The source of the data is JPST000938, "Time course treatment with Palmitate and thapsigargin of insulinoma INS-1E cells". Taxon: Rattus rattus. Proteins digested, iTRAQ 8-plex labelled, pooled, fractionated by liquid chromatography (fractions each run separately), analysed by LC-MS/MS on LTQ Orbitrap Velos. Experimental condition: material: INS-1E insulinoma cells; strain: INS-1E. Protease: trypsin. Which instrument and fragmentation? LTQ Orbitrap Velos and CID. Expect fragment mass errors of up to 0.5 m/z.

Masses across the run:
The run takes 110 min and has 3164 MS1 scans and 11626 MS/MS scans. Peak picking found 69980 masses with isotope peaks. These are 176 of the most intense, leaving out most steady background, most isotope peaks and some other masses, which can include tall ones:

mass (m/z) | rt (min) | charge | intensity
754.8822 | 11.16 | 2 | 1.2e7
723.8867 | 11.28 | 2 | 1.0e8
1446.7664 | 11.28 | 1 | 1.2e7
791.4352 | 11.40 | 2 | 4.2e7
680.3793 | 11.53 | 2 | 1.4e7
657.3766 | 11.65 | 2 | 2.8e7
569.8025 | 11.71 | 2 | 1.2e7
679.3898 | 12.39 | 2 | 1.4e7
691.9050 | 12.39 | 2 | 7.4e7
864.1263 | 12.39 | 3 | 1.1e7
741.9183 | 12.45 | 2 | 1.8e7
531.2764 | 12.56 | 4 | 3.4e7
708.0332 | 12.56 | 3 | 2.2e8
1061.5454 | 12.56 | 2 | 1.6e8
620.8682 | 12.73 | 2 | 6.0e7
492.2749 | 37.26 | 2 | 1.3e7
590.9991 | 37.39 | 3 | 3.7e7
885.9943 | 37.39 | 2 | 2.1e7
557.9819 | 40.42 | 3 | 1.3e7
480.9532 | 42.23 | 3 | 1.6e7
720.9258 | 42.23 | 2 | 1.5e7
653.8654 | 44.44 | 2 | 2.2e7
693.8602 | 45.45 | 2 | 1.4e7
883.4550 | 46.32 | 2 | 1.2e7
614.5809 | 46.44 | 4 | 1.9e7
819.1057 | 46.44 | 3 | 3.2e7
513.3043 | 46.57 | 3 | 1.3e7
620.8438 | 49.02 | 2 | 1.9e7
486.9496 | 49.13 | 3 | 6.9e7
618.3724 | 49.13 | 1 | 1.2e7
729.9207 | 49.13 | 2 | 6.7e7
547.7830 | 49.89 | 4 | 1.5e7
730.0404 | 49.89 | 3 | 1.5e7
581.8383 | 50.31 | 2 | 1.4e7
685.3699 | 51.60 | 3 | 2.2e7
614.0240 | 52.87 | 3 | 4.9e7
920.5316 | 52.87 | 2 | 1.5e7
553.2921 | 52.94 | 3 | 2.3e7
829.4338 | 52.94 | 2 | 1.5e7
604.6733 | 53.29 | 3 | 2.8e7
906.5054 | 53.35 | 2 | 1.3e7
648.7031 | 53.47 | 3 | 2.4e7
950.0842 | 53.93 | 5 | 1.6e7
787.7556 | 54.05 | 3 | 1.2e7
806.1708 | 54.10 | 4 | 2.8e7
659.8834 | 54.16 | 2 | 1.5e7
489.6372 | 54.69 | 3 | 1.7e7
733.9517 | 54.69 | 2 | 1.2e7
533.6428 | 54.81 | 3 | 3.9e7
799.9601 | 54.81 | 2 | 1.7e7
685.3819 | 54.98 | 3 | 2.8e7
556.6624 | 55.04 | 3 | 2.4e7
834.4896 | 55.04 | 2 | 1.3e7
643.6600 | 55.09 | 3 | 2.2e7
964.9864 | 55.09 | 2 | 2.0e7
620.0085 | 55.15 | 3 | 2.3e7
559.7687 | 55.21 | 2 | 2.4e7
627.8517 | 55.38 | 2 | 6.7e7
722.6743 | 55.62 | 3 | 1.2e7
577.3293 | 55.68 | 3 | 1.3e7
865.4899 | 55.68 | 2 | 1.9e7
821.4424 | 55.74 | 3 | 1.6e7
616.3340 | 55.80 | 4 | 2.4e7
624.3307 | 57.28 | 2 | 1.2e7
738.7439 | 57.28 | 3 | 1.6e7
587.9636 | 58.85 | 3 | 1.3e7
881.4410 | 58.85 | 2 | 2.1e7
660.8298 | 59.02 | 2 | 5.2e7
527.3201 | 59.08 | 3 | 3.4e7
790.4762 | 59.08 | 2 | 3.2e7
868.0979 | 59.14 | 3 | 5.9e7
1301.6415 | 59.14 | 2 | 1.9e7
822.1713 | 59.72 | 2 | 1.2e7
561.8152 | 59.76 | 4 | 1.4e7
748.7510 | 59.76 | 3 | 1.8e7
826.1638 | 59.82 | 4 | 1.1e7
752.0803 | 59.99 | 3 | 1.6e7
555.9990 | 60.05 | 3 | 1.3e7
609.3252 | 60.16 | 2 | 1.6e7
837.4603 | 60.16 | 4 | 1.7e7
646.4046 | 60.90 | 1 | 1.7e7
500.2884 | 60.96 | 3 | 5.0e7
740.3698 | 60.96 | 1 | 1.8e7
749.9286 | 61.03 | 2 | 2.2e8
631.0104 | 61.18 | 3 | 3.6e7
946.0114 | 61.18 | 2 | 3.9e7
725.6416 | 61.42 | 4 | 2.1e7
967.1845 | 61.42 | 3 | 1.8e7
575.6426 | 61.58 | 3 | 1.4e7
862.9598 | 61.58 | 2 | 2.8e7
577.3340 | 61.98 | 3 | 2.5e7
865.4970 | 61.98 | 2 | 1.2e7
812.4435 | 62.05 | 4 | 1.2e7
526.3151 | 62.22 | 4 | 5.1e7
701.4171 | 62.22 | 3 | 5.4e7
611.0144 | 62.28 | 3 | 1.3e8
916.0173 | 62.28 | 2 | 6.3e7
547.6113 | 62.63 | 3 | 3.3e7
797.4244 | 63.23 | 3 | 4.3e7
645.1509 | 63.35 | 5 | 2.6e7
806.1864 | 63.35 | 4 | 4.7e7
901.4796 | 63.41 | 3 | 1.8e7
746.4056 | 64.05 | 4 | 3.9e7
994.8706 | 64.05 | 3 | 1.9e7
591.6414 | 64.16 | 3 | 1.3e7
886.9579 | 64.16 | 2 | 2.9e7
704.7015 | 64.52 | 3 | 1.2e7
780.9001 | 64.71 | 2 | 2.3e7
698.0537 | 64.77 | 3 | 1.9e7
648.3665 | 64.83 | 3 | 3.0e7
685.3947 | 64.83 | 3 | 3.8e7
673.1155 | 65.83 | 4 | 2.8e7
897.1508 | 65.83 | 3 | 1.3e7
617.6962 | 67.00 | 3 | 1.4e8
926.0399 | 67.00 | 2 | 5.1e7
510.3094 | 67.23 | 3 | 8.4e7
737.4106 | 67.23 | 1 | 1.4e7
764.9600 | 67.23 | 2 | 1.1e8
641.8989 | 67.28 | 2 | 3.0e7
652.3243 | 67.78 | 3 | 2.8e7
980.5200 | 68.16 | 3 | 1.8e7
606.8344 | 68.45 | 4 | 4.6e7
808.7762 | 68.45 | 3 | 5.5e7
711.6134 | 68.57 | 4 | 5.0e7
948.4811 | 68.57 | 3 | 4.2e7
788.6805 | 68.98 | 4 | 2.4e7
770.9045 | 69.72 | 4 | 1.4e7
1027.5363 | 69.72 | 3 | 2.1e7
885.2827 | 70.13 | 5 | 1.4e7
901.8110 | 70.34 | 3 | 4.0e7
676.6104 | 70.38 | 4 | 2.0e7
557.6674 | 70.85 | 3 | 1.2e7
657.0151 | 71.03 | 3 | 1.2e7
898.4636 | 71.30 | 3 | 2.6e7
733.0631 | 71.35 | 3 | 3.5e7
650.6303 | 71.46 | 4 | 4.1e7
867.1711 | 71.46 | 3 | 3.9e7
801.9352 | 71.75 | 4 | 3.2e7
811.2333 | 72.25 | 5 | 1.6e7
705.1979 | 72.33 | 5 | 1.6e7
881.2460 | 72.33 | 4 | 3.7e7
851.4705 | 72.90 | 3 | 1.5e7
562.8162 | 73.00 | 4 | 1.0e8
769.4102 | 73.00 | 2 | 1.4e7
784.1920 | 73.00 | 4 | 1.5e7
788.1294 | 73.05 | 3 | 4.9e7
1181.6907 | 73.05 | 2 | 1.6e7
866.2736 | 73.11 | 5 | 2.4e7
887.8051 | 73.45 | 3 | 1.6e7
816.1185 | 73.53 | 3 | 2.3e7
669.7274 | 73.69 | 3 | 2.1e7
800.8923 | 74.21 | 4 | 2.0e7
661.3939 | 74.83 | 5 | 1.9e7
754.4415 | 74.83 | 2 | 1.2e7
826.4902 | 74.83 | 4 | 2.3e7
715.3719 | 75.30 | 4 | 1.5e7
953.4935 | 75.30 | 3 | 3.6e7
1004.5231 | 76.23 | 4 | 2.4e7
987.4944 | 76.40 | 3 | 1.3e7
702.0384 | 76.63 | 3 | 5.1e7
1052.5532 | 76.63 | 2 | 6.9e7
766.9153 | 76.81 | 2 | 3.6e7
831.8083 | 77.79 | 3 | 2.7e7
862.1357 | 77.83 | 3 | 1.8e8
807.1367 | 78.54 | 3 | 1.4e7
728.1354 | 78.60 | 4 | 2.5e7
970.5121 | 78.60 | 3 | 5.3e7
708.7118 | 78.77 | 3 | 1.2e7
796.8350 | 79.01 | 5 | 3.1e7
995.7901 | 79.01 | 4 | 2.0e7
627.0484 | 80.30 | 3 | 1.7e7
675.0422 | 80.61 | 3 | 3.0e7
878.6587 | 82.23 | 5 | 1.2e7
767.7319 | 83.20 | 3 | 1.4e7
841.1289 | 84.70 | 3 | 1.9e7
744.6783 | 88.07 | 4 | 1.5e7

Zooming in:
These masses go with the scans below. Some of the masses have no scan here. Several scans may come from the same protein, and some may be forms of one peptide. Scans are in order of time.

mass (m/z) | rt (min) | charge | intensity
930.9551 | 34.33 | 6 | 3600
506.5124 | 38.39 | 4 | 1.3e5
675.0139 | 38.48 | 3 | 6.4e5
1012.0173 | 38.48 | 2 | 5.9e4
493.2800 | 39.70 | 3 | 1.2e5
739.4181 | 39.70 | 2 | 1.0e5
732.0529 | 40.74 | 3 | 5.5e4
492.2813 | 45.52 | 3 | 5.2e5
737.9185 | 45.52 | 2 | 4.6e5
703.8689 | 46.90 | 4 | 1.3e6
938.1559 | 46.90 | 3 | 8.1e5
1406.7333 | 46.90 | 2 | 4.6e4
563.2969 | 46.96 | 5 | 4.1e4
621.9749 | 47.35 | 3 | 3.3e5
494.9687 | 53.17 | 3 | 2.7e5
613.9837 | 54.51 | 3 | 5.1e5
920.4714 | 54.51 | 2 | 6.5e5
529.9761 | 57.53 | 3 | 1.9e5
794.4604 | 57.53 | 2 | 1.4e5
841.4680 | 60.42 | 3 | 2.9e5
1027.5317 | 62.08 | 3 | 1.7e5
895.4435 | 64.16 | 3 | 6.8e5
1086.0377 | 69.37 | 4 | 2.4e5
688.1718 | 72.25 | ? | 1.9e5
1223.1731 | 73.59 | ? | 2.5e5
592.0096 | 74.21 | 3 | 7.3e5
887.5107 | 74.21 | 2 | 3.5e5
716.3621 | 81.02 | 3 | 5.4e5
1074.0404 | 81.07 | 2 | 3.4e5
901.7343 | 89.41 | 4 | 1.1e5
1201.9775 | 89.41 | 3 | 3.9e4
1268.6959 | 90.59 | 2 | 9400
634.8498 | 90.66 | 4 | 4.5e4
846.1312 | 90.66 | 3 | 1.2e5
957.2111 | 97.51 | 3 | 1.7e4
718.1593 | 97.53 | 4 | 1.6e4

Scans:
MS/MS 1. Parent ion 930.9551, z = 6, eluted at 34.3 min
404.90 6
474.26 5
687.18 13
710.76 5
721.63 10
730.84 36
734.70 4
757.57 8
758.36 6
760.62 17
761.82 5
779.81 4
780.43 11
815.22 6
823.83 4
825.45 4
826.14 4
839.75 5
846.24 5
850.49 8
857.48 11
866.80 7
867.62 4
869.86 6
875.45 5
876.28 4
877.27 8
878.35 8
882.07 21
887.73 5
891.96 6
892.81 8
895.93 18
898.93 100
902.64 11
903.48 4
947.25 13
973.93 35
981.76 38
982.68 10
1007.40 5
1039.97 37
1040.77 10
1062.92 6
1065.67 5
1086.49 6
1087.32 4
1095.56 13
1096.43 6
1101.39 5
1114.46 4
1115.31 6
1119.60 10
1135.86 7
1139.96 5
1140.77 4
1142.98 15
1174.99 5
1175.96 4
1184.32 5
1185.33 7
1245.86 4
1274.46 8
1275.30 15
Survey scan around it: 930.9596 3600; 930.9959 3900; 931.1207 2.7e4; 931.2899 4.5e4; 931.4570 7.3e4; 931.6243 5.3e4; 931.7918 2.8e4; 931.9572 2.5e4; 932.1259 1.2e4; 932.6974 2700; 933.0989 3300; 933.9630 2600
Leading candidate: none found

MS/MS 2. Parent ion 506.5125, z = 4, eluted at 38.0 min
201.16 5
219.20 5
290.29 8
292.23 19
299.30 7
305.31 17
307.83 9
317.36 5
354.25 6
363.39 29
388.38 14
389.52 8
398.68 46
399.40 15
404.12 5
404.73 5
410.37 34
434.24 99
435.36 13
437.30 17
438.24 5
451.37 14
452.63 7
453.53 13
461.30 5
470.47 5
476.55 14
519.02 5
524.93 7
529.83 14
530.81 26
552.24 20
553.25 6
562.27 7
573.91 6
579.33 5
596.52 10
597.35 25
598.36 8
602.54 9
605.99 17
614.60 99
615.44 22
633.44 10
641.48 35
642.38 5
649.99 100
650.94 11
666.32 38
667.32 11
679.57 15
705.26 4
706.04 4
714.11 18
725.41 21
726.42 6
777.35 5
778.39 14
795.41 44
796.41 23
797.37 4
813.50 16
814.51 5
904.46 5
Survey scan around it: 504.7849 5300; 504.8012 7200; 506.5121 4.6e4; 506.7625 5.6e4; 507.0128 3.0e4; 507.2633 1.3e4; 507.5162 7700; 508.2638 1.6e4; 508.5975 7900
Leading candidate: (+304.21)-EYQAK(+304.21)ENDFDR (very high)
From: Coatomer subunit epsilon (Cope_predicted, A6KA60, Rattus norvegicus)
Ions assigned: {"219.20": "y3++", "290.29": "y2", "363.39": "b3++", "434.24": "b1", "435.36": "b1 isotope", "437.30": "y3", "438.24": "y3 isotope", "476.55": "y9+++", "530.81": "y10+++", "552.24": "y4", "553.25": "y4 isotope", "579.33": "b2-H2O", "597.35": "b2", "598.36": "b2 isotope", "614.60": "y7++", "649.99": "y8++", "666.32": "y5", "667.32": "y5 isotope", "679.57": "b6++", "714.11": "y9++", "725.41": "b3", "726.42": "b3 isotope", "777.35": "y6-H2O", "778.39": "b4-H2O", "795.41": "y10++ or y6"}

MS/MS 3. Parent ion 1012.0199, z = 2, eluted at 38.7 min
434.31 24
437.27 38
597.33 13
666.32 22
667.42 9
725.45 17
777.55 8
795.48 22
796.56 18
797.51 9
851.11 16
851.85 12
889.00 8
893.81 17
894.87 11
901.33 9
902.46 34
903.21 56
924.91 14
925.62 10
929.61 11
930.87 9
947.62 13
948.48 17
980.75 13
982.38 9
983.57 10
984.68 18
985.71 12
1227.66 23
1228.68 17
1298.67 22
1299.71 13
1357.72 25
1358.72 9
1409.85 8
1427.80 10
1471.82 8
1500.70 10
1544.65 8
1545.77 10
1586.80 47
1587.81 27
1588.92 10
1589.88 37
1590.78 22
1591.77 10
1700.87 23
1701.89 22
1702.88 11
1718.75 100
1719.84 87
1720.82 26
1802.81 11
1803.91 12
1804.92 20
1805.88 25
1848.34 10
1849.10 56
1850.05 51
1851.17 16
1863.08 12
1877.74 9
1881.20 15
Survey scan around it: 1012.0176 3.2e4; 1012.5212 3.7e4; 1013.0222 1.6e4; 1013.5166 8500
Same neutral mass as scan 2, at another charge. The peaks in common include that scan's b1, b2, b3, y3 and y5.
Leading candidate: (+304.21)-EYQAK(+304.21)ENDFDR (very high)
From: Coatomer subunit epsilon (Cope_predicted, A6KA60, Rattus norvegicus)
Ions assigned: {"434.31": "b1", "437.27": "y3", "597.33": "b2", "666.32": "y5", "667.42": "y5 isotope", "725.45": "b3", "795.48": "y6 or y10++", "1227.66": "y7", "1298.67": "y8", "1299.71": "y8 isotope", "1357.72": "b6", "1358.72": "b6 isotope", "1471.82": "b7", "1586.80": "b8", "1587.81": "b8 isotope", "1589.88": "y10", "1590.78": "y10 isotope", "1849.10": "b10", "1850.05": "b10 isotope"}

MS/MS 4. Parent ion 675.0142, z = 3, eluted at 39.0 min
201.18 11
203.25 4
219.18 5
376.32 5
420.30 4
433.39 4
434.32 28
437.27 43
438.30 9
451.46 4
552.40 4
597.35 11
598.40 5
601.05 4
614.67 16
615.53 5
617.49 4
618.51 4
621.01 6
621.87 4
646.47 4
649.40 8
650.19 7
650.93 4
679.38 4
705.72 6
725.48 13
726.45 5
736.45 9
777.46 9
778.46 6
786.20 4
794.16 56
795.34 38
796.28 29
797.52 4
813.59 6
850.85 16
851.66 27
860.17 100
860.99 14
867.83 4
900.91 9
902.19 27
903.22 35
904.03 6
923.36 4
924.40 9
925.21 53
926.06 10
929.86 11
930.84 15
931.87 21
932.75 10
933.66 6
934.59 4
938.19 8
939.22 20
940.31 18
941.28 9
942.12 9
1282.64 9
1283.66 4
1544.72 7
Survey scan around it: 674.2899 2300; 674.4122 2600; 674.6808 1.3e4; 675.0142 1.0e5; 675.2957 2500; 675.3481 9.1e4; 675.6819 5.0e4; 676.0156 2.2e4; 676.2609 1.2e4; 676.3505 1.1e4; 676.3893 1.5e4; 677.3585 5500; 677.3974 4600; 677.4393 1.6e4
The same neutral mass as scan 2, in a different charge state. Recurring here: that scan's b1, b2, b3, b6++, y3, y3++ and y4.
Leading candidate: (+304.21)-EYQAK(+304.21)ENDFDR (very high)
From: Coatomer subunit epsilon (Cope_predicted, A6KA60, Rattus norvegicus)
Ions assigned: {"219.18": "y3++", "420.30": "y3-NH3", "434.32": "b1", "437.27": "y3", "438.30": "y3 isotope", "552.40": "y4", "597.35": "b2", "598.40": "b2 isotope", "614.67": "y7++ or b5++", "679.38": "b6++", "725.48": "b3", "726.45": "b3 isotope", "736.45": "b7++", "794.16": "b8++", "925.21": "b10++"}

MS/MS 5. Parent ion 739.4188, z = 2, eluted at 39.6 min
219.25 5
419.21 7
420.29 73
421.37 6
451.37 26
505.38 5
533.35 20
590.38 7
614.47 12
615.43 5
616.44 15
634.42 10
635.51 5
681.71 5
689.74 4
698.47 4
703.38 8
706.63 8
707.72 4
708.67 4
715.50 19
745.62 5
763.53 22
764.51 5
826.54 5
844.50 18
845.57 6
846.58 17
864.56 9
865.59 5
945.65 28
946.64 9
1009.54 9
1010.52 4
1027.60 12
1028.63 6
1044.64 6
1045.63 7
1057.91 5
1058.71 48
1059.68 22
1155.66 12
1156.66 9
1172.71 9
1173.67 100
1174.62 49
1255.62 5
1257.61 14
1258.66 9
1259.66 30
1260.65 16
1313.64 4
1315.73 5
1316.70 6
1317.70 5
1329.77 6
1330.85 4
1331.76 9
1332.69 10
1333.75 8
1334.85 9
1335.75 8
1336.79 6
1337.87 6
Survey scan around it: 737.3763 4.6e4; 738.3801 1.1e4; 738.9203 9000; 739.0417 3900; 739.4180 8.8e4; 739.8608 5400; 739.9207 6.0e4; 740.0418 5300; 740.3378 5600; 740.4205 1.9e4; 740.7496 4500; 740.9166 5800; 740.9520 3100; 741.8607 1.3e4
Leading candidate: (+304.21)-DLTETYK(+304.21) (very high)
From: Nuclear receptor co-repressor 2 (Ncor2, A0A0G2JU91, Rattus norvegicus)
Ions assigned: {"420.29": "b1", "421.37": "b1 isotope", "451.37": "y1", "505.38": "a2", "533.35": "b2", "614.47": "y2", "615.43": "y2 isotope", "616.44": "b3-H2O", "634.42": "b3", "635.51": "b3 isotope", "698.47": "y3-NH3", "715.50": "y3", "745.62": "b4-H2O", "763.53": "b4", "764.51": "b4 isotope", "826.54": "y4-H2O", "844.50": "y4", "845.57": "y4 isotope", "846.58": "b5-H2O", "864.56": "b5", "865.59": "b5 isotope", "945.65": "y5", "946.64": "y5 isotope", "1009.54": "b6-H2O", "1010.52": "b6-H2O isotope", "1027.60": "b6", "1028.63": "b6 isotope", "1058.71": "y6", "1059.68": "y6 isotope"}

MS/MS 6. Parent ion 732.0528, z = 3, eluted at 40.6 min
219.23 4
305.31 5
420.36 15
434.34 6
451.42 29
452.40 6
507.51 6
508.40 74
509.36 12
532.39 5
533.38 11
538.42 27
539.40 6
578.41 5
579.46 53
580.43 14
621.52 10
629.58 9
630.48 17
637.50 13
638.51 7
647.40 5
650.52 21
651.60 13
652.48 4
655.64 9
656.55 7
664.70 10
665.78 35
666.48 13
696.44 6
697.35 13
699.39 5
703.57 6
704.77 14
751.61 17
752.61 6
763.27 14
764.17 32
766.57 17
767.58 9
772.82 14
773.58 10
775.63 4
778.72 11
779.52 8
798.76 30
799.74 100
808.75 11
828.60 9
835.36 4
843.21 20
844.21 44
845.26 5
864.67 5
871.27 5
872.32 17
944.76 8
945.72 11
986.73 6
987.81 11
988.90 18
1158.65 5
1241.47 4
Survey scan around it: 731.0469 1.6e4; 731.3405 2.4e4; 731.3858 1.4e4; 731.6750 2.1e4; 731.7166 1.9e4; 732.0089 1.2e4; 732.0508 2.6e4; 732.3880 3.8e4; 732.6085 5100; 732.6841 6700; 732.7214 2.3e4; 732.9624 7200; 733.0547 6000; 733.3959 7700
Leading candidate: no reliable match

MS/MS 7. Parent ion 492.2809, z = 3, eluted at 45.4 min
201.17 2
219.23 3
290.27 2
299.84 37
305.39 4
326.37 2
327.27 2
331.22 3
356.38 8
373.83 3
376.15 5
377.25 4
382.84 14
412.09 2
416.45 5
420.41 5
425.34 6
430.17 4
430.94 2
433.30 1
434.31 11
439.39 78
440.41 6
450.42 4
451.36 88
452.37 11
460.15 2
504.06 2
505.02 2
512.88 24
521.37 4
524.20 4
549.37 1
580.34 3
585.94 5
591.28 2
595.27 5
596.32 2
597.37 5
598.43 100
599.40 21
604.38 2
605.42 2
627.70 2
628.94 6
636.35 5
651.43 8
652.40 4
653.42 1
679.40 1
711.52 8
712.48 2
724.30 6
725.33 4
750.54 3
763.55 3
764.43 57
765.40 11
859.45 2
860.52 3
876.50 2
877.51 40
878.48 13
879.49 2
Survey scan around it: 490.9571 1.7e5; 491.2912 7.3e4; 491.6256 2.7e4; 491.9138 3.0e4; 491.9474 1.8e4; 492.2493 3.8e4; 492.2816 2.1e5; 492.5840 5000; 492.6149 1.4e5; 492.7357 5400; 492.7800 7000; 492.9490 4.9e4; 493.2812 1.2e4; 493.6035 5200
Leading candidate: (+304.21)-ESDQLFK(+304.21) (very high)
From: Tetratricopeptide repeat domain 39C (Ttc39c, A0A0G2JXC8, Rattus norvegicus)
Ions assigned: {"299.84": "y2++", "382.84": "b4++", "420.41": "y4++", "434.31": "b1", "439.39": "b5++", "451.36": "y1", "452.37": "y1 isotope", "598.43": "y2", "599.40": "y2 isotope", "636.35": "b3", "711.52": "y3", "712.48": "y3 isotope", "764.43": "b4", "765.40": "b4 isotope", "860.52": "b5-NH3", "877.51": "b5", "878.48": "b5 isotope"}

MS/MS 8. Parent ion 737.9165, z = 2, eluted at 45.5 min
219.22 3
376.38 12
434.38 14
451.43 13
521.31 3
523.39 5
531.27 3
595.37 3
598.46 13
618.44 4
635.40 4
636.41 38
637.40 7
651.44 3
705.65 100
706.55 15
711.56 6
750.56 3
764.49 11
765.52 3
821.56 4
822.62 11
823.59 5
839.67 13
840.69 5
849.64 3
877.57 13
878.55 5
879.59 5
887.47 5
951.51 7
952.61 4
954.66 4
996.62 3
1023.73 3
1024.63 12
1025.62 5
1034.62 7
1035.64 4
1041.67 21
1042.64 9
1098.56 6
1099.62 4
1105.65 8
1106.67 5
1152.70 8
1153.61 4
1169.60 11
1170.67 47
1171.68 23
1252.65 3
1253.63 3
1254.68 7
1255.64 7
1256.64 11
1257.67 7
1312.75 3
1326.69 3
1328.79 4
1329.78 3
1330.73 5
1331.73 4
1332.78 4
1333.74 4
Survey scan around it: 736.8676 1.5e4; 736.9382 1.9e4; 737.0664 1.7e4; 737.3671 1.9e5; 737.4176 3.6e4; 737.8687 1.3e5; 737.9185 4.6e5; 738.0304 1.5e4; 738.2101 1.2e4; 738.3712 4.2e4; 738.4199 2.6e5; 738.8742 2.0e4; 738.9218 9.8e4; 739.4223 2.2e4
The same neutral mass as scan 7, in a different charge state and at about the same time. The peaks in common include scan 7's b1, b3, b4, b5, y1, y2 and y3.
Leading candidate: (+304.21)-ESDQLFK(+304.21) (very high)
From: Tetratricopeptide repeat domain 39C (Ttc39c, A0A0G2JXC8, Rattus norvegicus)
Ions assigned: {"434.38": "b1", "451.43": "y1", "598.46": "y2", "618.44": "b3-H2O", "636.41": "b3", "637.40": "b3 isotope", "711.56": "y3", "764.49": "b4", "765.52": "b4 isotope", "822.62": "y4-NH3", "823.59": "y4-NH3 isotope", "839.67": "y4", "840.69": "y4 isotope", "849.64": "a5", "877.57": "b5", "878.55": "b5 isotope", "954.66": "y5", "996.62": "a6", "1023.73": "y6-H2O", "1024.63": "b6", "1025.62": "b6 isotope", "1041.67": "y6", "1042.64": "y6 isotope"}

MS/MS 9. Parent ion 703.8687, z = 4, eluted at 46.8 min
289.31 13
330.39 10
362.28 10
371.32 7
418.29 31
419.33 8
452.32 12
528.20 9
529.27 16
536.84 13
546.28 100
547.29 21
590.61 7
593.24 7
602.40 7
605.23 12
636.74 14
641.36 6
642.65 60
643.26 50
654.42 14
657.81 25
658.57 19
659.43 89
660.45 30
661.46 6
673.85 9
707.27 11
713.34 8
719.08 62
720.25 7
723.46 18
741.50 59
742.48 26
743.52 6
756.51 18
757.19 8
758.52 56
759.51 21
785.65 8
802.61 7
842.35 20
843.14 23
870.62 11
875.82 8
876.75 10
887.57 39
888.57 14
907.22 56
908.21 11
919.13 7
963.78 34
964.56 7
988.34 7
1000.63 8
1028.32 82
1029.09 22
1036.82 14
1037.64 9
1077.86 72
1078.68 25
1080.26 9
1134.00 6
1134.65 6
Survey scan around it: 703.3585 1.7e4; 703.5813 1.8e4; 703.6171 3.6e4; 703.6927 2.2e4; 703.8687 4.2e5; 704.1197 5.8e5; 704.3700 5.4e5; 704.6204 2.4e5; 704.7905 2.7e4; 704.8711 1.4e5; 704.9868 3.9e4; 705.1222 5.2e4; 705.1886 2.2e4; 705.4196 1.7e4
Leading candidate: (+304.21)-M(+15.99)TTSPPK(+304.21)DSDQLEVIQENR (very high)
From: E3 ubiquitin-protein ligase UBR4 (Ubr4, Q2TL32, Rattus norvegicus)
Ions assigned: {"289.31": "y2", "330.39": "y5++", "418.29": "y3", "419.33": "y3 isotope", "452.32": "b1", "529.27": "y4-NH3", "546.28": "y4", "547.29": "y4 isotope", "641.36": "y5-H2O", "654.42": "b3", "659.43": "y5", "660.45": "y5 isotope", "723.46": "y12++ or b4-H2O", "741.50": "b4", "742.48": "b4 isotope", "758.52": "y6", "759.51": "y6 isotope", "785.65": "b9++", "843.14": "b10++", "887.57": "y7", "888.57": "y7 isotope", "907.22": "b11++", "963.78": "b12++", "988.34": "y14++", "1000.63": "y8", "1028.32": "b13++", "1036.82": "y15++", "1077.86": "b14++", "1080.26": "y16++"}

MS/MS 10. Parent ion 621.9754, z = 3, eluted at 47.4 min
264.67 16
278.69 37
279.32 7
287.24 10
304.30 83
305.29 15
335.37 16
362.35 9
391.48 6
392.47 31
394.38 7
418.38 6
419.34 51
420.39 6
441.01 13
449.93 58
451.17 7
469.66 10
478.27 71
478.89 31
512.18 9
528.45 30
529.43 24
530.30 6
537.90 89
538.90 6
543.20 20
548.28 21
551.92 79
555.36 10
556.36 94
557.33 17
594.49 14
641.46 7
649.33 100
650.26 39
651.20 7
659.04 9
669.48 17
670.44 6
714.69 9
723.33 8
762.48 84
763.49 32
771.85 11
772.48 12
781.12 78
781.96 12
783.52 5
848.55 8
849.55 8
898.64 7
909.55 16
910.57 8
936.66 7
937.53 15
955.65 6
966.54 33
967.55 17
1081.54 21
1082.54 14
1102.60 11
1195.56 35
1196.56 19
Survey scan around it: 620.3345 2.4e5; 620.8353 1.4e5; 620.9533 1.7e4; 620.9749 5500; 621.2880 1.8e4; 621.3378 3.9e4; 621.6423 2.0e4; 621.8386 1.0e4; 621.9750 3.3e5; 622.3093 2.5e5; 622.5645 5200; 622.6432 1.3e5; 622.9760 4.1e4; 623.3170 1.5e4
Leading candidate: (+304.21)-GGHINDGFLTEDER (very high)
From: Collectrin (Cltrn, Q9ESG3, Rattus norvegicus)
Ions assigned: {"278.69": "b3++", "287.24": "y2-NH3", "304.30": "y2", "335.37": "b4++", "362.35": "b1", "392.47": "b5++", "419.34": "b2 or y3", "449.93": "b6++", "478.27": "b7++", "528.45": "a3", "548.28": "y4", "551.92": "b8++", "556.36": "b3", "557.33": "b3 isotope", "641.46": "a4", "649.33": "y5", "650.26": "y5 isotope", "659.04": "b10++", "669.48": "b4", "670.44": "b4 isotope", "762.48": "y6", "763.49": "y6 isotope", "781.12": "b12++", "783.52": "b5", "898.64": "b6", "909.55": "y7", "910.57": "y7 isotope", "937.53": "b7-H2O", "955.65": "b7", "966.54": "y8", "967.55": "y8 isotope", "1081.54": "y9", "1082.54": "y9 isotope", "1102.60": "b8", "1195.56": "y10", "1196.56": "y10 isotope"}

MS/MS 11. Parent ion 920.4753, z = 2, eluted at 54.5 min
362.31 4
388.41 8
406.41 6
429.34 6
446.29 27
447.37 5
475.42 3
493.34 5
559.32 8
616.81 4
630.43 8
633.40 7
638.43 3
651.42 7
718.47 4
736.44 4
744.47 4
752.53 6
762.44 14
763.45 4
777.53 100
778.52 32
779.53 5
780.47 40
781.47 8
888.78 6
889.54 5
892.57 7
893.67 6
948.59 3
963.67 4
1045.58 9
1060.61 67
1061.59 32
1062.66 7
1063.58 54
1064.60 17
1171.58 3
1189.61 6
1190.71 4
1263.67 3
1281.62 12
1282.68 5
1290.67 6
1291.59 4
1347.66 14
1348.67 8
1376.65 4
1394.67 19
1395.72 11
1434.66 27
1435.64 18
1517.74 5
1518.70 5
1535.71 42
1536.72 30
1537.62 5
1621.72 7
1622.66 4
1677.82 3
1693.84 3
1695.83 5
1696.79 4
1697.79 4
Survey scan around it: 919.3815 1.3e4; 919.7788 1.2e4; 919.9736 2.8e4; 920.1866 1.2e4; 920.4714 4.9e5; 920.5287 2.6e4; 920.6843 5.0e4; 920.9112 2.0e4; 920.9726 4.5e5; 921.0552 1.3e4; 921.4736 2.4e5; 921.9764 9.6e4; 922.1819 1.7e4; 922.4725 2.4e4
Leading candidate: (+304.21)-TSGTEPADFALPSSR (very high)
From: TP53-binding protein 1 (Tp53bp1, F1M842, Rattus norvegicus)
Ions assigned: {"406.41": "b1", "429.34": "y4-NH3", "446.29": "y4", "447.37": "y4 isotope", "475.42": "b2-H2O", "493.34": "b2", "559.32": "y5", "630.43": "y6", "633.40": "b4-H2O", "651.42": "b4", "752.53": "a5", "762.44": "b5-H2O", "777.53": "y7", "778.52": "y7 isotope", "780.47": "b5", "781.47": "b5 isotope", "892.57": "y8", "948.59": "b7", "963.67": "y9", "1045.58": "b8-H2O", "1060.61": "y10", "1061.59": "y10 isotope", "1063.58": "b8", "1064.60": "b8 isotope", "1171.58": "y11-H2O", "1189.61": "y11", "1190.71": "y11 isotope", "1263.67": "b10-H2O", "1281.62": "b10", "1282.68": "b10 isotope", "1290.67": "y12", "1291.59": "y12 isotope", "1347.66": "y13", "1348.67": "y13 isotope", "1394.67": "b11", "1395.72": "b11 isotope", "1434.66": "y14", "1435.64": "y14 isotope"}

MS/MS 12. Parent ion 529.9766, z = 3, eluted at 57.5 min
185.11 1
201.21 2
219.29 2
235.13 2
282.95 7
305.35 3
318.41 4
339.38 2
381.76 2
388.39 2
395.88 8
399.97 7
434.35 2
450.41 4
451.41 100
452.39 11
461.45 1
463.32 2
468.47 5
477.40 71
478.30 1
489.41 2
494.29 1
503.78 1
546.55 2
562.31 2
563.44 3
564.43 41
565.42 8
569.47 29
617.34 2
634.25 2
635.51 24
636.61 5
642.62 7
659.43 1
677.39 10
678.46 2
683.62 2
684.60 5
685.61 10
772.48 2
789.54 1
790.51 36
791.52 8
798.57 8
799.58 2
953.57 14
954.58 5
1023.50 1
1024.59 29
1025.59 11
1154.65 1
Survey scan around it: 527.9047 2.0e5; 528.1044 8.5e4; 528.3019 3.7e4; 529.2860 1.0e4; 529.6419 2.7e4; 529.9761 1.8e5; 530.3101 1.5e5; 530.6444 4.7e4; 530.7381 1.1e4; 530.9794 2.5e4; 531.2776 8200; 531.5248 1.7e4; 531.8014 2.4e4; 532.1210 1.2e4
Leading candidate: (+304.21)-EQDLYALK(+304.21) (very high)
From: LysM and putative peptidoglycan-binding domain-containing protein 4 (Lysmd4, M0R4W5, Rattus norvegicus)
Ions assigned: {"282.95": "y2++", "318.41": "y3++", "395.88": "b4++", "399.97": "y4++", "434.35": "b1", "451.41": "y1", "452.39": "y1 isotope", "468.47": "b5-H2O++", "477.40": "b5++", "564.43": "y2", "565.42": "y2 isotope", "569.47": "b7++", "635.51": "y3", "636.61": "y3 isotope", "677.39": "b3", "678.46": "b3 isotope", "772.48": "b4-H2O", "790.51": "b4", "791.52": "b4 isotope", "798.57": "y4", "799.58": "y4 isotope", "953.57": "b5", "954.58": "b5 isotope", "1024.59": "b6", "1025.59": "b6 isotope"}

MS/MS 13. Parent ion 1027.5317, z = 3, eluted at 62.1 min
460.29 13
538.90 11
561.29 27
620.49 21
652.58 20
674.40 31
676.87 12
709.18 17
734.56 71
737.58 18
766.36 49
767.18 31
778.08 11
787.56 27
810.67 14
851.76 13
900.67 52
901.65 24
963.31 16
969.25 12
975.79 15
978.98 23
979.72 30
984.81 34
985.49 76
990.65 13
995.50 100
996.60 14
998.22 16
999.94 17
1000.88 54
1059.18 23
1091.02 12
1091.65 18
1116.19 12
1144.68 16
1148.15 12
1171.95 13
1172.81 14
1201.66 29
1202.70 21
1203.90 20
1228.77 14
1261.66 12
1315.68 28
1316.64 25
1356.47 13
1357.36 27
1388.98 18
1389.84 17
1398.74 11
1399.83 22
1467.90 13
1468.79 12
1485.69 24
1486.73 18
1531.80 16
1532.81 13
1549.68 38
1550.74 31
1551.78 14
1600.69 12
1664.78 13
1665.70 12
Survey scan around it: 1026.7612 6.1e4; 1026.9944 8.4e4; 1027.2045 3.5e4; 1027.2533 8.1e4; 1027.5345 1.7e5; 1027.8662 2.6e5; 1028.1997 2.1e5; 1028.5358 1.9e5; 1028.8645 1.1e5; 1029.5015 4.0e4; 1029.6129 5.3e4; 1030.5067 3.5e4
Leading candidate: (+304.21)-K(+304.21)QM(+15.99)QYLDSM(+15.99)NGEDLLLTGEVR (very high)
From: RCG37273, isoform CRA_a (Uqcc1, M0RAB6, Rattus norvegicus)
Ions assigned: {"460.29": "y4", "561.29": "y5", "652.58": "b5++", "674.40": "y6", "709.18": "b6++", "737.58": "b1", "766.36": "b7++ or y14-H2O++", "787.56": "y7", "900.67": "y8", "901.65": "y8 isotope", "969.25": "b11++", "995.50": "b3-NH3", "996.60": "b3-NH3 isotope", "1091.02": "b13++", "1144.68": "y10", "1172.81": "y20++", "1201.66": "y11", "1202.70": "y11 isotope", "1315.68": "y12", "1316.64": "y12 isotope", "1398.74": "b6-H2O", "1399.83": "b6-NH3", "1531.80": "b7 or y14-H2O", "1549.68": "y14", "1550.74": "y14 isotope", "1664.78": "y15", "1665.70": "y15 isotope"}

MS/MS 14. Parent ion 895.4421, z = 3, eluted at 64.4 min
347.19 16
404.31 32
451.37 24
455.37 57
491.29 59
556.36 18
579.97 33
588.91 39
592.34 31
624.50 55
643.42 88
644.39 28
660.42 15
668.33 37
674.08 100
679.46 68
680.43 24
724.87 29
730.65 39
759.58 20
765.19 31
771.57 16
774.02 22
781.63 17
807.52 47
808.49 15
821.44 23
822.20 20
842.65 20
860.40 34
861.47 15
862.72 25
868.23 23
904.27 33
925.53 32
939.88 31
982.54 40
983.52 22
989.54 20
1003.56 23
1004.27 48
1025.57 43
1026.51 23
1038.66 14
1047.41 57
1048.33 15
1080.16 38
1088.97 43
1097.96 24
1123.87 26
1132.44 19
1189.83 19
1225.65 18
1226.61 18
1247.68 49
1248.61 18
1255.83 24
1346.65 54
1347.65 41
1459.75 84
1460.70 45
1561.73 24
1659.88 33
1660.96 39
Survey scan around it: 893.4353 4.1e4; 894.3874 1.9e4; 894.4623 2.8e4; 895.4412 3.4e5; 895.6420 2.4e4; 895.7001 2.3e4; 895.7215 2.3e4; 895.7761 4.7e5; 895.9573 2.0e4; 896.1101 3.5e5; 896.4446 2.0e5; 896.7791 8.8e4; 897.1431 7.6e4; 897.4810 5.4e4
Leading candidate: (+304.21)-GW(+31.99)ETDGPPAVLSIM(+15.99)AQSTSTQR (high)
From: E3 ubiquitin-protein ligase UBR4 (Ubr4, Q2TL32, Rattus norvegicus)
Ions assigned: {"404.31": "y3", "491.29": "y4", "592.34": "y5", "679.46": "y6", "680.43": "y6 isotope", "730.65": "b11++", "765.19": "b12-H2O++", "774.02": "b12++", "807.52": "y7", "808.49": "y7 isotope", "821.44": "b13-H2O++", "904.27": "b14++", "925.53": "b5", "939.88": "b15++", "982.54": "b6", "983.52": "b6 isotope", "1003.56": "b16++", "1025.57": "y9", "1026.51": "y9 isotope", "1047.41": "b17++", "1097.96": "b18++", "1225.65": "y11", "1247.68": "b9", "1248.61": "b9 isotope", "1255.83": "b21++", "1346.65": "b10", "1347.65": "b10 isotope", "1459.75": "b11", "1460.70": "b11 isotope", "1659.88": "b13", "1660.96": "b13 isotope"}

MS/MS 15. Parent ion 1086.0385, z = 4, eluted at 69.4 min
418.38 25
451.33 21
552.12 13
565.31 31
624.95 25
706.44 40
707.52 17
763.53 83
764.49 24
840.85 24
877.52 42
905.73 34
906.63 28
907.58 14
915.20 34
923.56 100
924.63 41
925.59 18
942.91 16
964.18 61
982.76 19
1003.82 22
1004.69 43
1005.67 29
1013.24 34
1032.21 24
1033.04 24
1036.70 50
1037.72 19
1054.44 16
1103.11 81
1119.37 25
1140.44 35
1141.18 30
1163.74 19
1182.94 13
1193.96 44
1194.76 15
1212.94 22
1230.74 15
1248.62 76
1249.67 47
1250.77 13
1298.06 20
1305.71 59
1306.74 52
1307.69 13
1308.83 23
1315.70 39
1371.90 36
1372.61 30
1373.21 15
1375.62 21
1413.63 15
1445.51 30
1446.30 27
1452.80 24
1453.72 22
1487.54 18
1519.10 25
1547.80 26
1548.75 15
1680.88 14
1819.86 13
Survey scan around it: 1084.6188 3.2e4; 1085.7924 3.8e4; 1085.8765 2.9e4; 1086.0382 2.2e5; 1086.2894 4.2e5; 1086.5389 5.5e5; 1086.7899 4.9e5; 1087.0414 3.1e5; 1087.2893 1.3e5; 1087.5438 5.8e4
Leading candidate: (+304.21)-LFPGGLDQK(+304.21)DM(+15.99)HGDSEYNIM(+15.99)FGPDIC(+57.02)GPGTK(+304.21) (very high)
From: Calreticulin (Calr, P18418, Rattus norvegicus)
Ions assigned: {"418.38": "b1", "451.33": "y1", "565.31": "b2", "624.95": "y9++", "706.44": "y4", "707.52": "y4 isotope", "763.53": "y5", "764.49": "y5 isotope", "840.85": "b10++", "877.52": "b18+++", "915.20": "b19+++", "923.56": "y6", "924.63": "y6 isotope", "964.18": "b20+++", "982.76": "b12++", "1004.69": "b7", "1005.67": "b7 isotope", "1013.24": "b21+++", "1032.21": "b22+++", "1036.70": "y7", "1037.72": "y7 isotope", "1140.44": "b25+++", "1193.96": "b26+++", "1212.94": "b27+++", "1230.74": "y9-H2O", "1248.62": "y9", "1249.67": "y9 isotope", "1305.71": "y10", "1306.74": "y10 isotope", "1308.83": "y30+++", "1371.90": "b19++", "1445.51": "b20++", "1452.80": "y11", "1453.72": "y11 isotope", "1519.10": "b21++"}

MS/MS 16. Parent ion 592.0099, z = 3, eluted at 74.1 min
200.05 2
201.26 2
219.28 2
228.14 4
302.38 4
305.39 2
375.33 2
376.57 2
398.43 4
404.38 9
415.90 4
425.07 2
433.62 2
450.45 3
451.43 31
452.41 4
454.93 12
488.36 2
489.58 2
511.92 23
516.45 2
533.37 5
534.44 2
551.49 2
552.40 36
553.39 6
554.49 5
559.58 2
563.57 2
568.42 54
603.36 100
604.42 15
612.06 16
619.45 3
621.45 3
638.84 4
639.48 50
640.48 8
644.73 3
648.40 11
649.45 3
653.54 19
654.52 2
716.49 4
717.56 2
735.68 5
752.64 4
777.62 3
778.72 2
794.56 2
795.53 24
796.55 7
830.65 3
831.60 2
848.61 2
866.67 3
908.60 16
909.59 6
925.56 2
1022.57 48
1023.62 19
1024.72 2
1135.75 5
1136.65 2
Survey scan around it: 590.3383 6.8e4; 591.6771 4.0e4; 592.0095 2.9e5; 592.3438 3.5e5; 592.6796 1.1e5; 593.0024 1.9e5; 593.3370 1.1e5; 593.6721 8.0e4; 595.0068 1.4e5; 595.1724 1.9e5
Leading candidate: (+304.21)-VEDFLNLSTK(+304.21) (very high)
From: EEF1A lysine methyltransferase 2 (Eef1akmt2, A0A8I5ZLB6, Rattus norvegicus)
Ions assigned: {"404.38": "b1", "451.43": "y1", "452.41": "y1 isotope", "454.93": "b5++", "511.92": "b6++", "533.37": "b2", "552.40": "y2", "553.39": "y2 isotope", "568.42": "b7++", "612.06": "b8++", "639.48": "y3", "640.48": "y3 isotope", "648.40": "b3", "649.45": "b3 isotope", "653.54": "b9-H2O++", "752.64": "y4", "795.53": "b4", "796.55": "b4 isotope", "866.67": "y5", "908.60": "b5", "909.59": "b5 isotope", "1022.57": "b6", "1023.62": "b6 isotope", "1135.75": "b7", "1136.65": "b7 isotope"}

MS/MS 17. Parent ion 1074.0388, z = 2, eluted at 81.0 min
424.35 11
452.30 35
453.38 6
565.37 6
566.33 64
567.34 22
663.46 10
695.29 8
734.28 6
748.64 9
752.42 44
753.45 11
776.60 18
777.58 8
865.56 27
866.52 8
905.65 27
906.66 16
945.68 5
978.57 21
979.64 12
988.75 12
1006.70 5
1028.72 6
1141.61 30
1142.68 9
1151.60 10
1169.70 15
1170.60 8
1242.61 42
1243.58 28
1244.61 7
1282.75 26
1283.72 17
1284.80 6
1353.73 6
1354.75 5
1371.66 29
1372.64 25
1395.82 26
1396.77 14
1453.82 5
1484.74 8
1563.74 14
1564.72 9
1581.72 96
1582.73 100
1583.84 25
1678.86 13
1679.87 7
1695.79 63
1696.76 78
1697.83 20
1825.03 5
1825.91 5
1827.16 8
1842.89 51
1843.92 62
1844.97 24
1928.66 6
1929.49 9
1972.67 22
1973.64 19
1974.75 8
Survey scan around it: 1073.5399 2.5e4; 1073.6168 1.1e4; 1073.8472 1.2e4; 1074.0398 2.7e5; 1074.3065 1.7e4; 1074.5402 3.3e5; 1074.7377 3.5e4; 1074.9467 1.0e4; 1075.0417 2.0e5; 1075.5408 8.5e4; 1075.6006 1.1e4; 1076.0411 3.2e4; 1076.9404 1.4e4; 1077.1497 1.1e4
Leading candidate: (+304.21)-FNPIETYLLGSC(+57.02)ASDR (very high)
From: DDB1- and CUL4-associated factor 13 (Dcaf13, F1M7P1, Rattus norvegicus)
Ions assigned: {"424.35": "a1", "452.30": "b1", "453.38": "b1 isotope", "566.33": "b2", "567.34": "b2 isotope", "663.46": "b3", "695.29": "y6", "734.28": "y7-H2O", "748.64": "a4", "752.42": "y7", "753.45": "y7 isotope", "776.60": "b4", "777.58": "b4 isotope", "865.56": "y8", "866.52": "y8 isotope", "905.65": "b5", "906.66": "b5 isotope", "978.57": "y9 or a6", "1006.70": "b6", "1141.61": "y10", "1142.68": "y10 isotope", "1151.60": "b7-H2O", "1169.70": "b7", "1170.60": "b7 isotope", "1242.61": "y11", "1243.58": "y11 isotope", "1282.75": "b8", "1283.72": "b8 isotope", "1353.73": "y12-H2O", "1354.75": "y12-H2O isotope", "1371.66": "y12", "1372.64": "y12 isotope", "1395.82": "b9", "1396.77": "b9 isotope", "1484.74": "y13", "1563.74": "y14-H2O", "1581.72": "y14", "1582.73": "y14 isotope", "1678.86": "y15-NH3", "1679.87": "y15-NH3 isotope", "1695.79": "y15", "1696.76": "y15 isotope"}

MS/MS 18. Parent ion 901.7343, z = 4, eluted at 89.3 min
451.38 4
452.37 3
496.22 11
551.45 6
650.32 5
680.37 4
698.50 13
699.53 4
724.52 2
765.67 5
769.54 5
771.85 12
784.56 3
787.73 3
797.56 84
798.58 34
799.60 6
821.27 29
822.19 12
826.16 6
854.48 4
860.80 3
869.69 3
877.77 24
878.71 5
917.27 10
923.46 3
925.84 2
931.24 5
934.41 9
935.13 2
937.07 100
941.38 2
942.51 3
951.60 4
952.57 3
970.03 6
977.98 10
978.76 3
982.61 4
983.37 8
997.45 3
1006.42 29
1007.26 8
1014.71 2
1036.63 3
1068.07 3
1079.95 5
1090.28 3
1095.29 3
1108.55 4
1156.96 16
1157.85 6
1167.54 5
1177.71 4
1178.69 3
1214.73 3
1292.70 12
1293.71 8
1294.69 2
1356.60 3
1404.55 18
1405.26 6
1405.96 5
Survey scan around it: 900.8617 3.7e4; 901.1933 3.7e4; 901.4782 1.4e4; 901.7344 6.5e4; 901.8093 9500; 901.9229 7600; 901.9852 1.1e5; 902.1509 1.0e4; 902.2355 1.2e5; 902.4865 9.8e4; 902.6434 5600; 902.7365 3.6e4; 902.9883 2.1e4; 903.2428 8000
Leading candidate: (+304.21)-FVFVPGPEDPGFGSILPRPPLAESITQEFR (very high)
From: DNA polymerase epsilon subunit (Pole2, D4ABZ5, Rattus norvegicus)
Ions assigned: {"451.38": "y3", "551.45": "b2", "680.37": "y5", "698.50": "b3", "699.53": "b3 isotope", "771.85": "y21+++", "797.56": "b4", "798.58": "b4 isotope", "821.27": "y14++", "877.77": "y15++", "917.27": "b15-H2O++", "934.41": "y16++", "951.60": "b6", "952.57": "b6 isotope", "977.98": "y17++", "982.61": "b16++", "1006.42": "y18++", "1156.96": "y21++", "1177.71": "b8", "1178.69": "b8 isotope", "1292.70": "b9", "1293.71": "b9 isotope", "1404.55": "y26++"}

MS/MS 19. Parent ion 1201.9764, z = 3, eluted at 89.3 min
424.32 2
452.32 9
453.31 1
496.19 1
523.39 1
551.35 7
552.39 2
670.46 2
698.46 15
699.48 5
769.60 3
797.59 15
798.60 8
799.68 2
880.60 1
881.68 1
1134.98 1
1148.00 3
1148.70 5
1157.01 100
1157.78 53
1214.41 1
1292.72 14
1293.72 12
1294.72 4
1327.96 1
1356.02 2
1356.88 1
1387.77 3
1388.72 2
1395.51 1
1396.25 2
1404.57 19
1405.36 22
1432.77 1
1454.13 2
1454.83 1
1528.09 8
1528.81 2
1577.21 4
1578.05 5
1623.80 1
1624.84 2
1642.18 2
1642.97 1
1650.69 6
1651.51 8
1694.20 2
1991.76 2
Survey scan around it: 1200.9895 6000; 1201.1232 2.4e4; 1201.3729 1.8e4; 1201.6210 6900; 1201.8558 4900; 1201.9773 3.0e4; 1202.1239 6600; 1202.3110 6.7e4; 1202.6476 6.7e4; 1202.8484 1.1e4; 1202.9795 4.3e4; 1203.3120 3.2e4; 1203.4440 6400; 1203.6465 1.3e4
Same neutral mass as scan 18, at another charge and at about the same time. The peaks in common include that scan's b2, b3, b4, b9, y21++ and y26++.
Leading candidate: (+304.21)-FVFVPGPEDPGFGSILPRPPLAESITQEFR (high)
From: DNA polymerase epsilon subunit (Pole2, D4ABZ5, Rattus norvegicus)
Ions assigned: {"424.32": "a1", "452.32": "b1", "453.31": "b1 isotope", "551.35": "b2", "552.39": "b2 isotope", "670.46": "a3", "698.46": "b3", "699.48": "b3 isotope", "769.60": "a4", "797.59": "b4", "798.60": "b4 isotope", "1148.70": "b19-H2O++", "1157.01": "y21++", "1292.72": "b9", "1293.72": "b9 isotope", "1387.77": "y12", "1388.72": "y12 isotope", "1404.57": "y26++", "1642.18": "b28++"}

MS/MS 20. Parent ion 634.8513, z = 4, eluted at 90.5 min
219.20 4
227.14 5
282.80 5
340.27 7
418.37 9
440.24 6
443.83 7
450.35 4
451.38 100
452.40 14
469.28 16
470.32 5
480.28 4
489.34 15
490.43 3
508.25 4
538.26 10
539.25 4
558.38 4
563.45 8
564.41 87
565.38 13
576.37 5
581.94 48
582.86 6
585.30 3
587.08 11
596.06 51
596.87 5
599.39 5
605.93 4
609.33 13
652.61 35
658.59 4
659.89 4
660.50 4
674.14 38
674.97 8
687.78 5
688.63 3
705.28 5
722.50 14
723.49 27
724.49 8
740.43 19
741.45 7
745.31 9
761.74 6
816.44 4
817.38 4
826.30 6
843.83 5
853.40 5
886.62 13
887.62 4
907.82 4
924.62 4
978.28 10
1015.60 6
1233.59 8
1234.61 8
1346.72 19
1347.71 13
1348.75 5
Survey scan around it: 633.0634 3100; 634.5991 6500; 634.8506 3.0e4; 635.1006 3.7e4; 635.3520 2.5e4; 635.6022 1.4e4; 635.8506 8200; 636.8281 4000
Leading candidate: (+304.21)-LASFYEM(+15.99)AIPEIESAIK(+304.21) (very high)
From: Activating signal cointegrator 1 complex subunit 2 (Ascc2, A0A8I6ANY1, Rattus norvegicus)
Ions assigned: {"282.80": "y2++", "418.37": "b1", "451.38": "y1", "452.40": "y1 isotope", "489.34": "b2", "490.43": "b2 isotope", "558.38": "b3-H2O", "564.41": "y2", "565.38": "y2 isotope", "576.37": "b3", "581.94": "b7++", "587.08": "y8-H2O++", "596.06": "y8++", "652.61": "y9++", "674.14": "b9++", "722.50": "y4", "723.49": "b4", "724.49": "b4 isotope", "761.74": "y11++", "886.62": "b5", "887.62": "b5 isotope", "978.28": "b15-H2O++", "1015.60": "b6", "1233.59": "b8", "1346.72": "b9", "1347.71": "b9 isotope"}

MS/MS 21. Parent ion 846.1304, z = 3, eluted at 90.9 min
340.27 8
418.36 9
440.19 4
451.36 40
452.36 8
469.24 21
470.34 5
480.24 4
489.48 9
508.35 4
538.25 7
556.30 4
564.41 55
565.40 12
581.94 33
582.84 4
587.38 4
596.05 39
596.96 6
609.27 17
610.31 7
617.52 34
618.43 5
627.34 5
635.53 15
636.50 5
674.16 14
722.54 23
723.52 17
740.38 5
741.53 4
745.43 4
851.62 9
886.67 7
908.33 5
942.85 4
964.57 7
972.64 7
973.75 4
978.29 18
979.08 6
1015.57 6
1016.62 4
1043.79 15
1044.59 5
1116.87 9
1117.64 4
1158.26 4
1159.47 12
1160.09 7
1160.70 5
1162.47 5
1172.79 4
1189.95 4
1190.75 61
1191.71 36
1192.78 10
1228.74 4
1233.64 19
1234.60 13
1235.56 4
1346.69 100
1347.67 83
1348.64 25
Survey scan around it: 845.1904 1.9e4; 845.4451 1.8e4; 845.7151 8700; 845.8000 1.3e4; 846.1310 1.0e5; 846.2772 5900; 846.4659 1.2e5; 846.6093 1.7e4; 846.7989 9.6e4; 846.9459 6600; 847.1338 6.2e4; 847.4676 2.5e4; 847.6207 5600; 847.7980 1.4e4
The same neutral mass as scan 20, in a different charge state and at about the same time. Recurring here: that scan's b7++, b8, b9, b9++, y1, y2, y4 and y8++.
Leading candidate: (+304.21)-LASFYEM(+15.99)AIPEIESAIK(+304.21) (very high)
From: Activating signal cointegrator 1 complex subunit 2 (Ascc2, A0A8I6ANY1, Rattus norvegicus)
Ions assigned: {"418.36": "b1", "451.36": "y1", "452.36": "y1 isotope", "489.48": "b2", "564.41": "y2", "565.40": "y2 isotope", "581.94": "b7++", "596.05": "y8++", "617.52": "b8++ or y3-H2O", "635.53": "y3", "636.50": "y3 isotope", "674.16": "b9++", "722.54": "y4", "851.62": "y5", "886.67": "b5", "964.57": "y6", "978.29": "b15-H2O++", "1015.57": "b6", "1016.62": "b6 isotope", "1043.79": "b16++", "1190.75": "y8", "1191.71": "y8 isotope", "1233.64": "b8", "1234.60": "b8 isotope", "1346.69": "b9", "1347.67": "b9 isotope"}

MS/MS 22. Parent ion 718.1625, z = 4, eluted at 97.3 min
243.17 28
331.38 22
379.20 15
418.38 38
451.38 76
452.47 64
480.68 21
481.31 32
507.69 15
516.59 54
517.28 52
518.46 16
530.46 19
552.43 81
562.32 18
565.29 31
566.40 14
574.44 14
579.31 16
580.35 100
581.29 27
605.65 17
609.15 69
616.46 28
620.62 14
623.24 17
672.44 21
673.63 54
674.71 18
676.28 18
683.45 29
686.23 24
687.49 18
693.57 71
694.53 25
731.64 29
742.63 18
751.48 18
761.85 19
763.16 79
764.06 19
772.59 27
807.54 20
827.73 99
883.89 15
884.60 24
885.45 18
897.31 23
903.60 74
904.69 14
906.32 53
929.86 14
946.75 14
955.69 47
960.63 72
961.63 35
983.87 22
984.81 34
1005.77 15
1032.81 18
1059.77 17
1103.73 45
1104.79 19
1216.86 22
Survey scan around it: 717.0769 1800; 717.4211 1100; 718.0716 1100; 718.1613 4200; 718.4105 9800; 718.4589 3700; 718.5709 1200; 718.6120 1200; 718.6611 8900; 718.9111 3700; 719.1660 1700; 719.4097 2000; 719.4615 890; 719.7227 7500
Leading candidate: (+304.21)-LVVSSLEALESC(+57.02)FAVGPIIEK(+304.21) (very high)
From: E3 ubiquitin-protein ligase UBR4 (Ubr4, Q2TL32, Rattus norvegicus)
Ions assigned: {"418.38": "b1", "451.38": "y1", "517.28": "b2", "518.46": "b2 isotope", "530.46": "y7++", "580.35": "y2", "581.29": "y2 isotope", "616.46": "b3", "673.63": "b10++", "693.57": "y3", "694.53": "y3 isotope", "763.16": "y11++", "772.59": "b5-H2O", "827.73": "y12++", "883.89": "y13++", "903.60": "y5 or b6", "906.32": "b14++", "946.75": "b15-H2O++", "955.69": "b15++", "960.63": "y6", "961.63": "y6 isotope", "983.87": "y15++ or b16++", "1032.81": "b17++", "1059.77": "y7", "1103.73": "b8", "1104.79": "b8 isotope", "1216.86": "b9"}

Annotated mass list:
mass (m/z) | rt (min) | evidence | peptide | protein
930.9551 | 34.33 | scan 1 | not assigned | -
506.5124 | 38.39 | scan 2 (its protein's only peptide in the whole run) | (+304.21)-EYQAK(+304.21)ENDFDR | Coatomer subunit epsilon (A6KA60) (rests on one peptide)
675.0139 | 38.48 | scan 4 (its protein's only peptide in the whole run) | (+304.21)-EYQAK(+304.21)ENDFDR | Coatomer subunit epsilon (A6KA60) (rests on one peptide)
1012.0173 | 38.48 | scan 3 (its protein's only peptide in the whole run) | (+304.21)-EYQAK(+304.21)ENDFDR | Coatomer subunit epsilon (A6KA60) (rests on one peptide)
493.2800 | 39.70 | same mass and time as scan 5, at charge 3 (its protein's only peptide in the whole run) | (+304.21)-DLTETYK(+304.21) | Ncor2 (rests on one peptide)
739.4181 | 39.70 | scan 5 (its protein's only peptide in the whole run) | (+304.21)-DLTETYK(+304.21) | Ncor2 (rests on one peptide)
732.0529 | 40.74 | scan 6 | not assigned | -
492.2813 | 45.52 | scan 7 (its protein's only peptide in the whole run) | (+304.21)-ESDQLFK(+304.21) | Ttc39c (rests on one peptide)
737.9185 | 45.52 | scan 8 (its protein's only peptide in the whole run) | (+304.21)-ESDQLFK(+304.21) | Ttc39c (rests on one peptide)
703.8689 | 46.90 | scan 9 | (+304.21)-M(+15.99)TTSPPK(+304.21)DSDQLEVIQENR | Ubr4
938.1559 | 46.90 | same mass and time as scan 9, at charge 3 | (+304.21)-M(+15.99)TTSPPK(+304.21)DSDQLEVIQENR | Ubr4
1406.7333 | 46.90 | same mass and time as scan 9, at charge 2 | (+304.21)-M(+15.99)TTSPPK(+304.21)DSDQLEVIQENR | Ubr4
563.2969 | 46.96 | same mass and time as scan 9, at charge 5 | (+304.21)-M(+15.99)TTSPPK(+304.21)DSDQLEVIQENR | Ubr4
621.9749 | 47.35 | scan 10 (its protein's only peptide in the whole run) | (+304.21)-GGHINDGFLTEDER | Cltrn (rests on one peptide)
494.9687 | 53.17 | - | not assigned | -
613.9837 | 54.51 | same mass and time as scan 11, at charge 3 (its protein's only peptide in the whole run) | (+304.21)-TSGTEPADFALPSSR | Tp53bp1 (rests on one peptide)
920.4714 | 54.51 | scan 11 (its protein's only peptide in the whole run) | (+304.21)-TSGTEPADFALPSSR | Tp53bp1 (rests on one peptide)
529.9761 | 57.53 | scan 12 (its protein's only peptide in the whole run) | (+304.21)-EQDLYALK(+304.21) | Lysmd4 (rests on one peptide)
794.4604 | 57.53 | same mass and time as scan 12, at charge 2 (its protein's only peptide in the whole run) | (+304.21)-EQDLYALK(+304.21) | Lysmd4 (rests on one peptide)
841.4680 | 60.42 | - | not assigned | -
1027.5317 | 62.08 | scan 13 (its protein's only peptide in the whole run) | (+304.21)-K(+304.21)QM(+15.99)QYLDSM(+15.99)NGEDLLLTGEVR | Uqcc1 (rests on one peptide)
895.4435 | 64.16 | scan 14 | (+304.21)-GW(+31.99)ETDGPPAVLSIM(+15.99)AQSTSTQR | Ubr4
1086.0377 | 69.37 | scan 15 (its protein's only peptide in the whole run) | (+304.21)-LFPGGLDQK(+304.21)DM(+15.99)HGDSEYNIM(+15.99)FGPDIC(+57.02)GPGTK(+304.21) | Calr (rests on one peptide)
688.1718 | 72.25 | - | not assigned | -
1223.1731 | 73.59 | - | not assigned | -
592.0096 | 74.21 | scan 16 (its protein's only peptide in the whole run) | (+304.21)-VEDFLNLSTK(+304.21) | Eef1akmt2 (rests on one peptide)
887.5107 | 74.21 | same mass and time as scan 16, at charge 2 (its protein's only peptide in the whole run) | (+304.21)-VEDFLNLSTK(+304.21) | Eef1akmt2 (rests on one peptide)
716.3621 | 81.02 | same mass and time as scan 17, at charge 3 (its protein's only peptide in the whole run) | (+304.21)-FNPIETYLLGSC(+57.02)ASDR | Dcaf13 (rests on one peptide)
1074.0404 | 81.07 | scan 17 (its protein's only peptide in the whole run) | (+304.21)-FNPIETYLLGSC(+57.02)ASDR | Dcaf13 (rests on one peptide)
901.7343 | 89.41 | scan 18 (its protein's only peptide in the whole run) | (+304.21)-FVFVPGPEDPGFGSILPRPPLAESITQEFR | Pole2 (rests on one peptide)
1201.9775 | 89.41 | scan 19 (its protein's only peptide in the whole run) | (+304.21)-FVFVPGPEDPGFGSILPRPPLAESITQEFR | Pole2 (rests on one peptide)
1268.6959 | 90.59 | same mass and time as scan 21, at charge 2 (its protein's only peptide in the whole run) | (+304.21)-LASFYEM(+15.99)AIPEIESAIK(+304.21) | Ascc2 (rests on one peptide)
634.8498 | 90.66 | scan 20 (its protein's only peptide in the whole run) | (+304.21)-LASFYEM(+15.99)AIPEIESAIK(+304.21) | Ascc2 (rests on one peptide)
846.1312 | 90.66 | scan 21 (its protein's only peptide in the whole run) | (+304.21)-LASFYEM(+15.99)AIPEIESAIK(+304.21) | Ascc2 (rests on one peptide)
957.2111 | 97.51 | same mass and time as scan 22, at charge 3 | (+304.21)-LVVSSLEALESC(+57.02)FAVGPIIEK(+304.21) | Ubr4
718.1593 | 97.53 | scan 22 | (+304.21)-LVVSSLEALESC(+57.02)FAVGPIIEK(+304.21) | Ubr4

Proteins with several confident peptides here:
- Scans 9, 14 and 22: 3 peptides of E3 ubiquitin-protein ligase UBR4 (Ubr4, Q2TL32, Rattus norvegicus). These scans cover residues 499-520, 1472-1490 and 2478-2498 of its 5194 residues.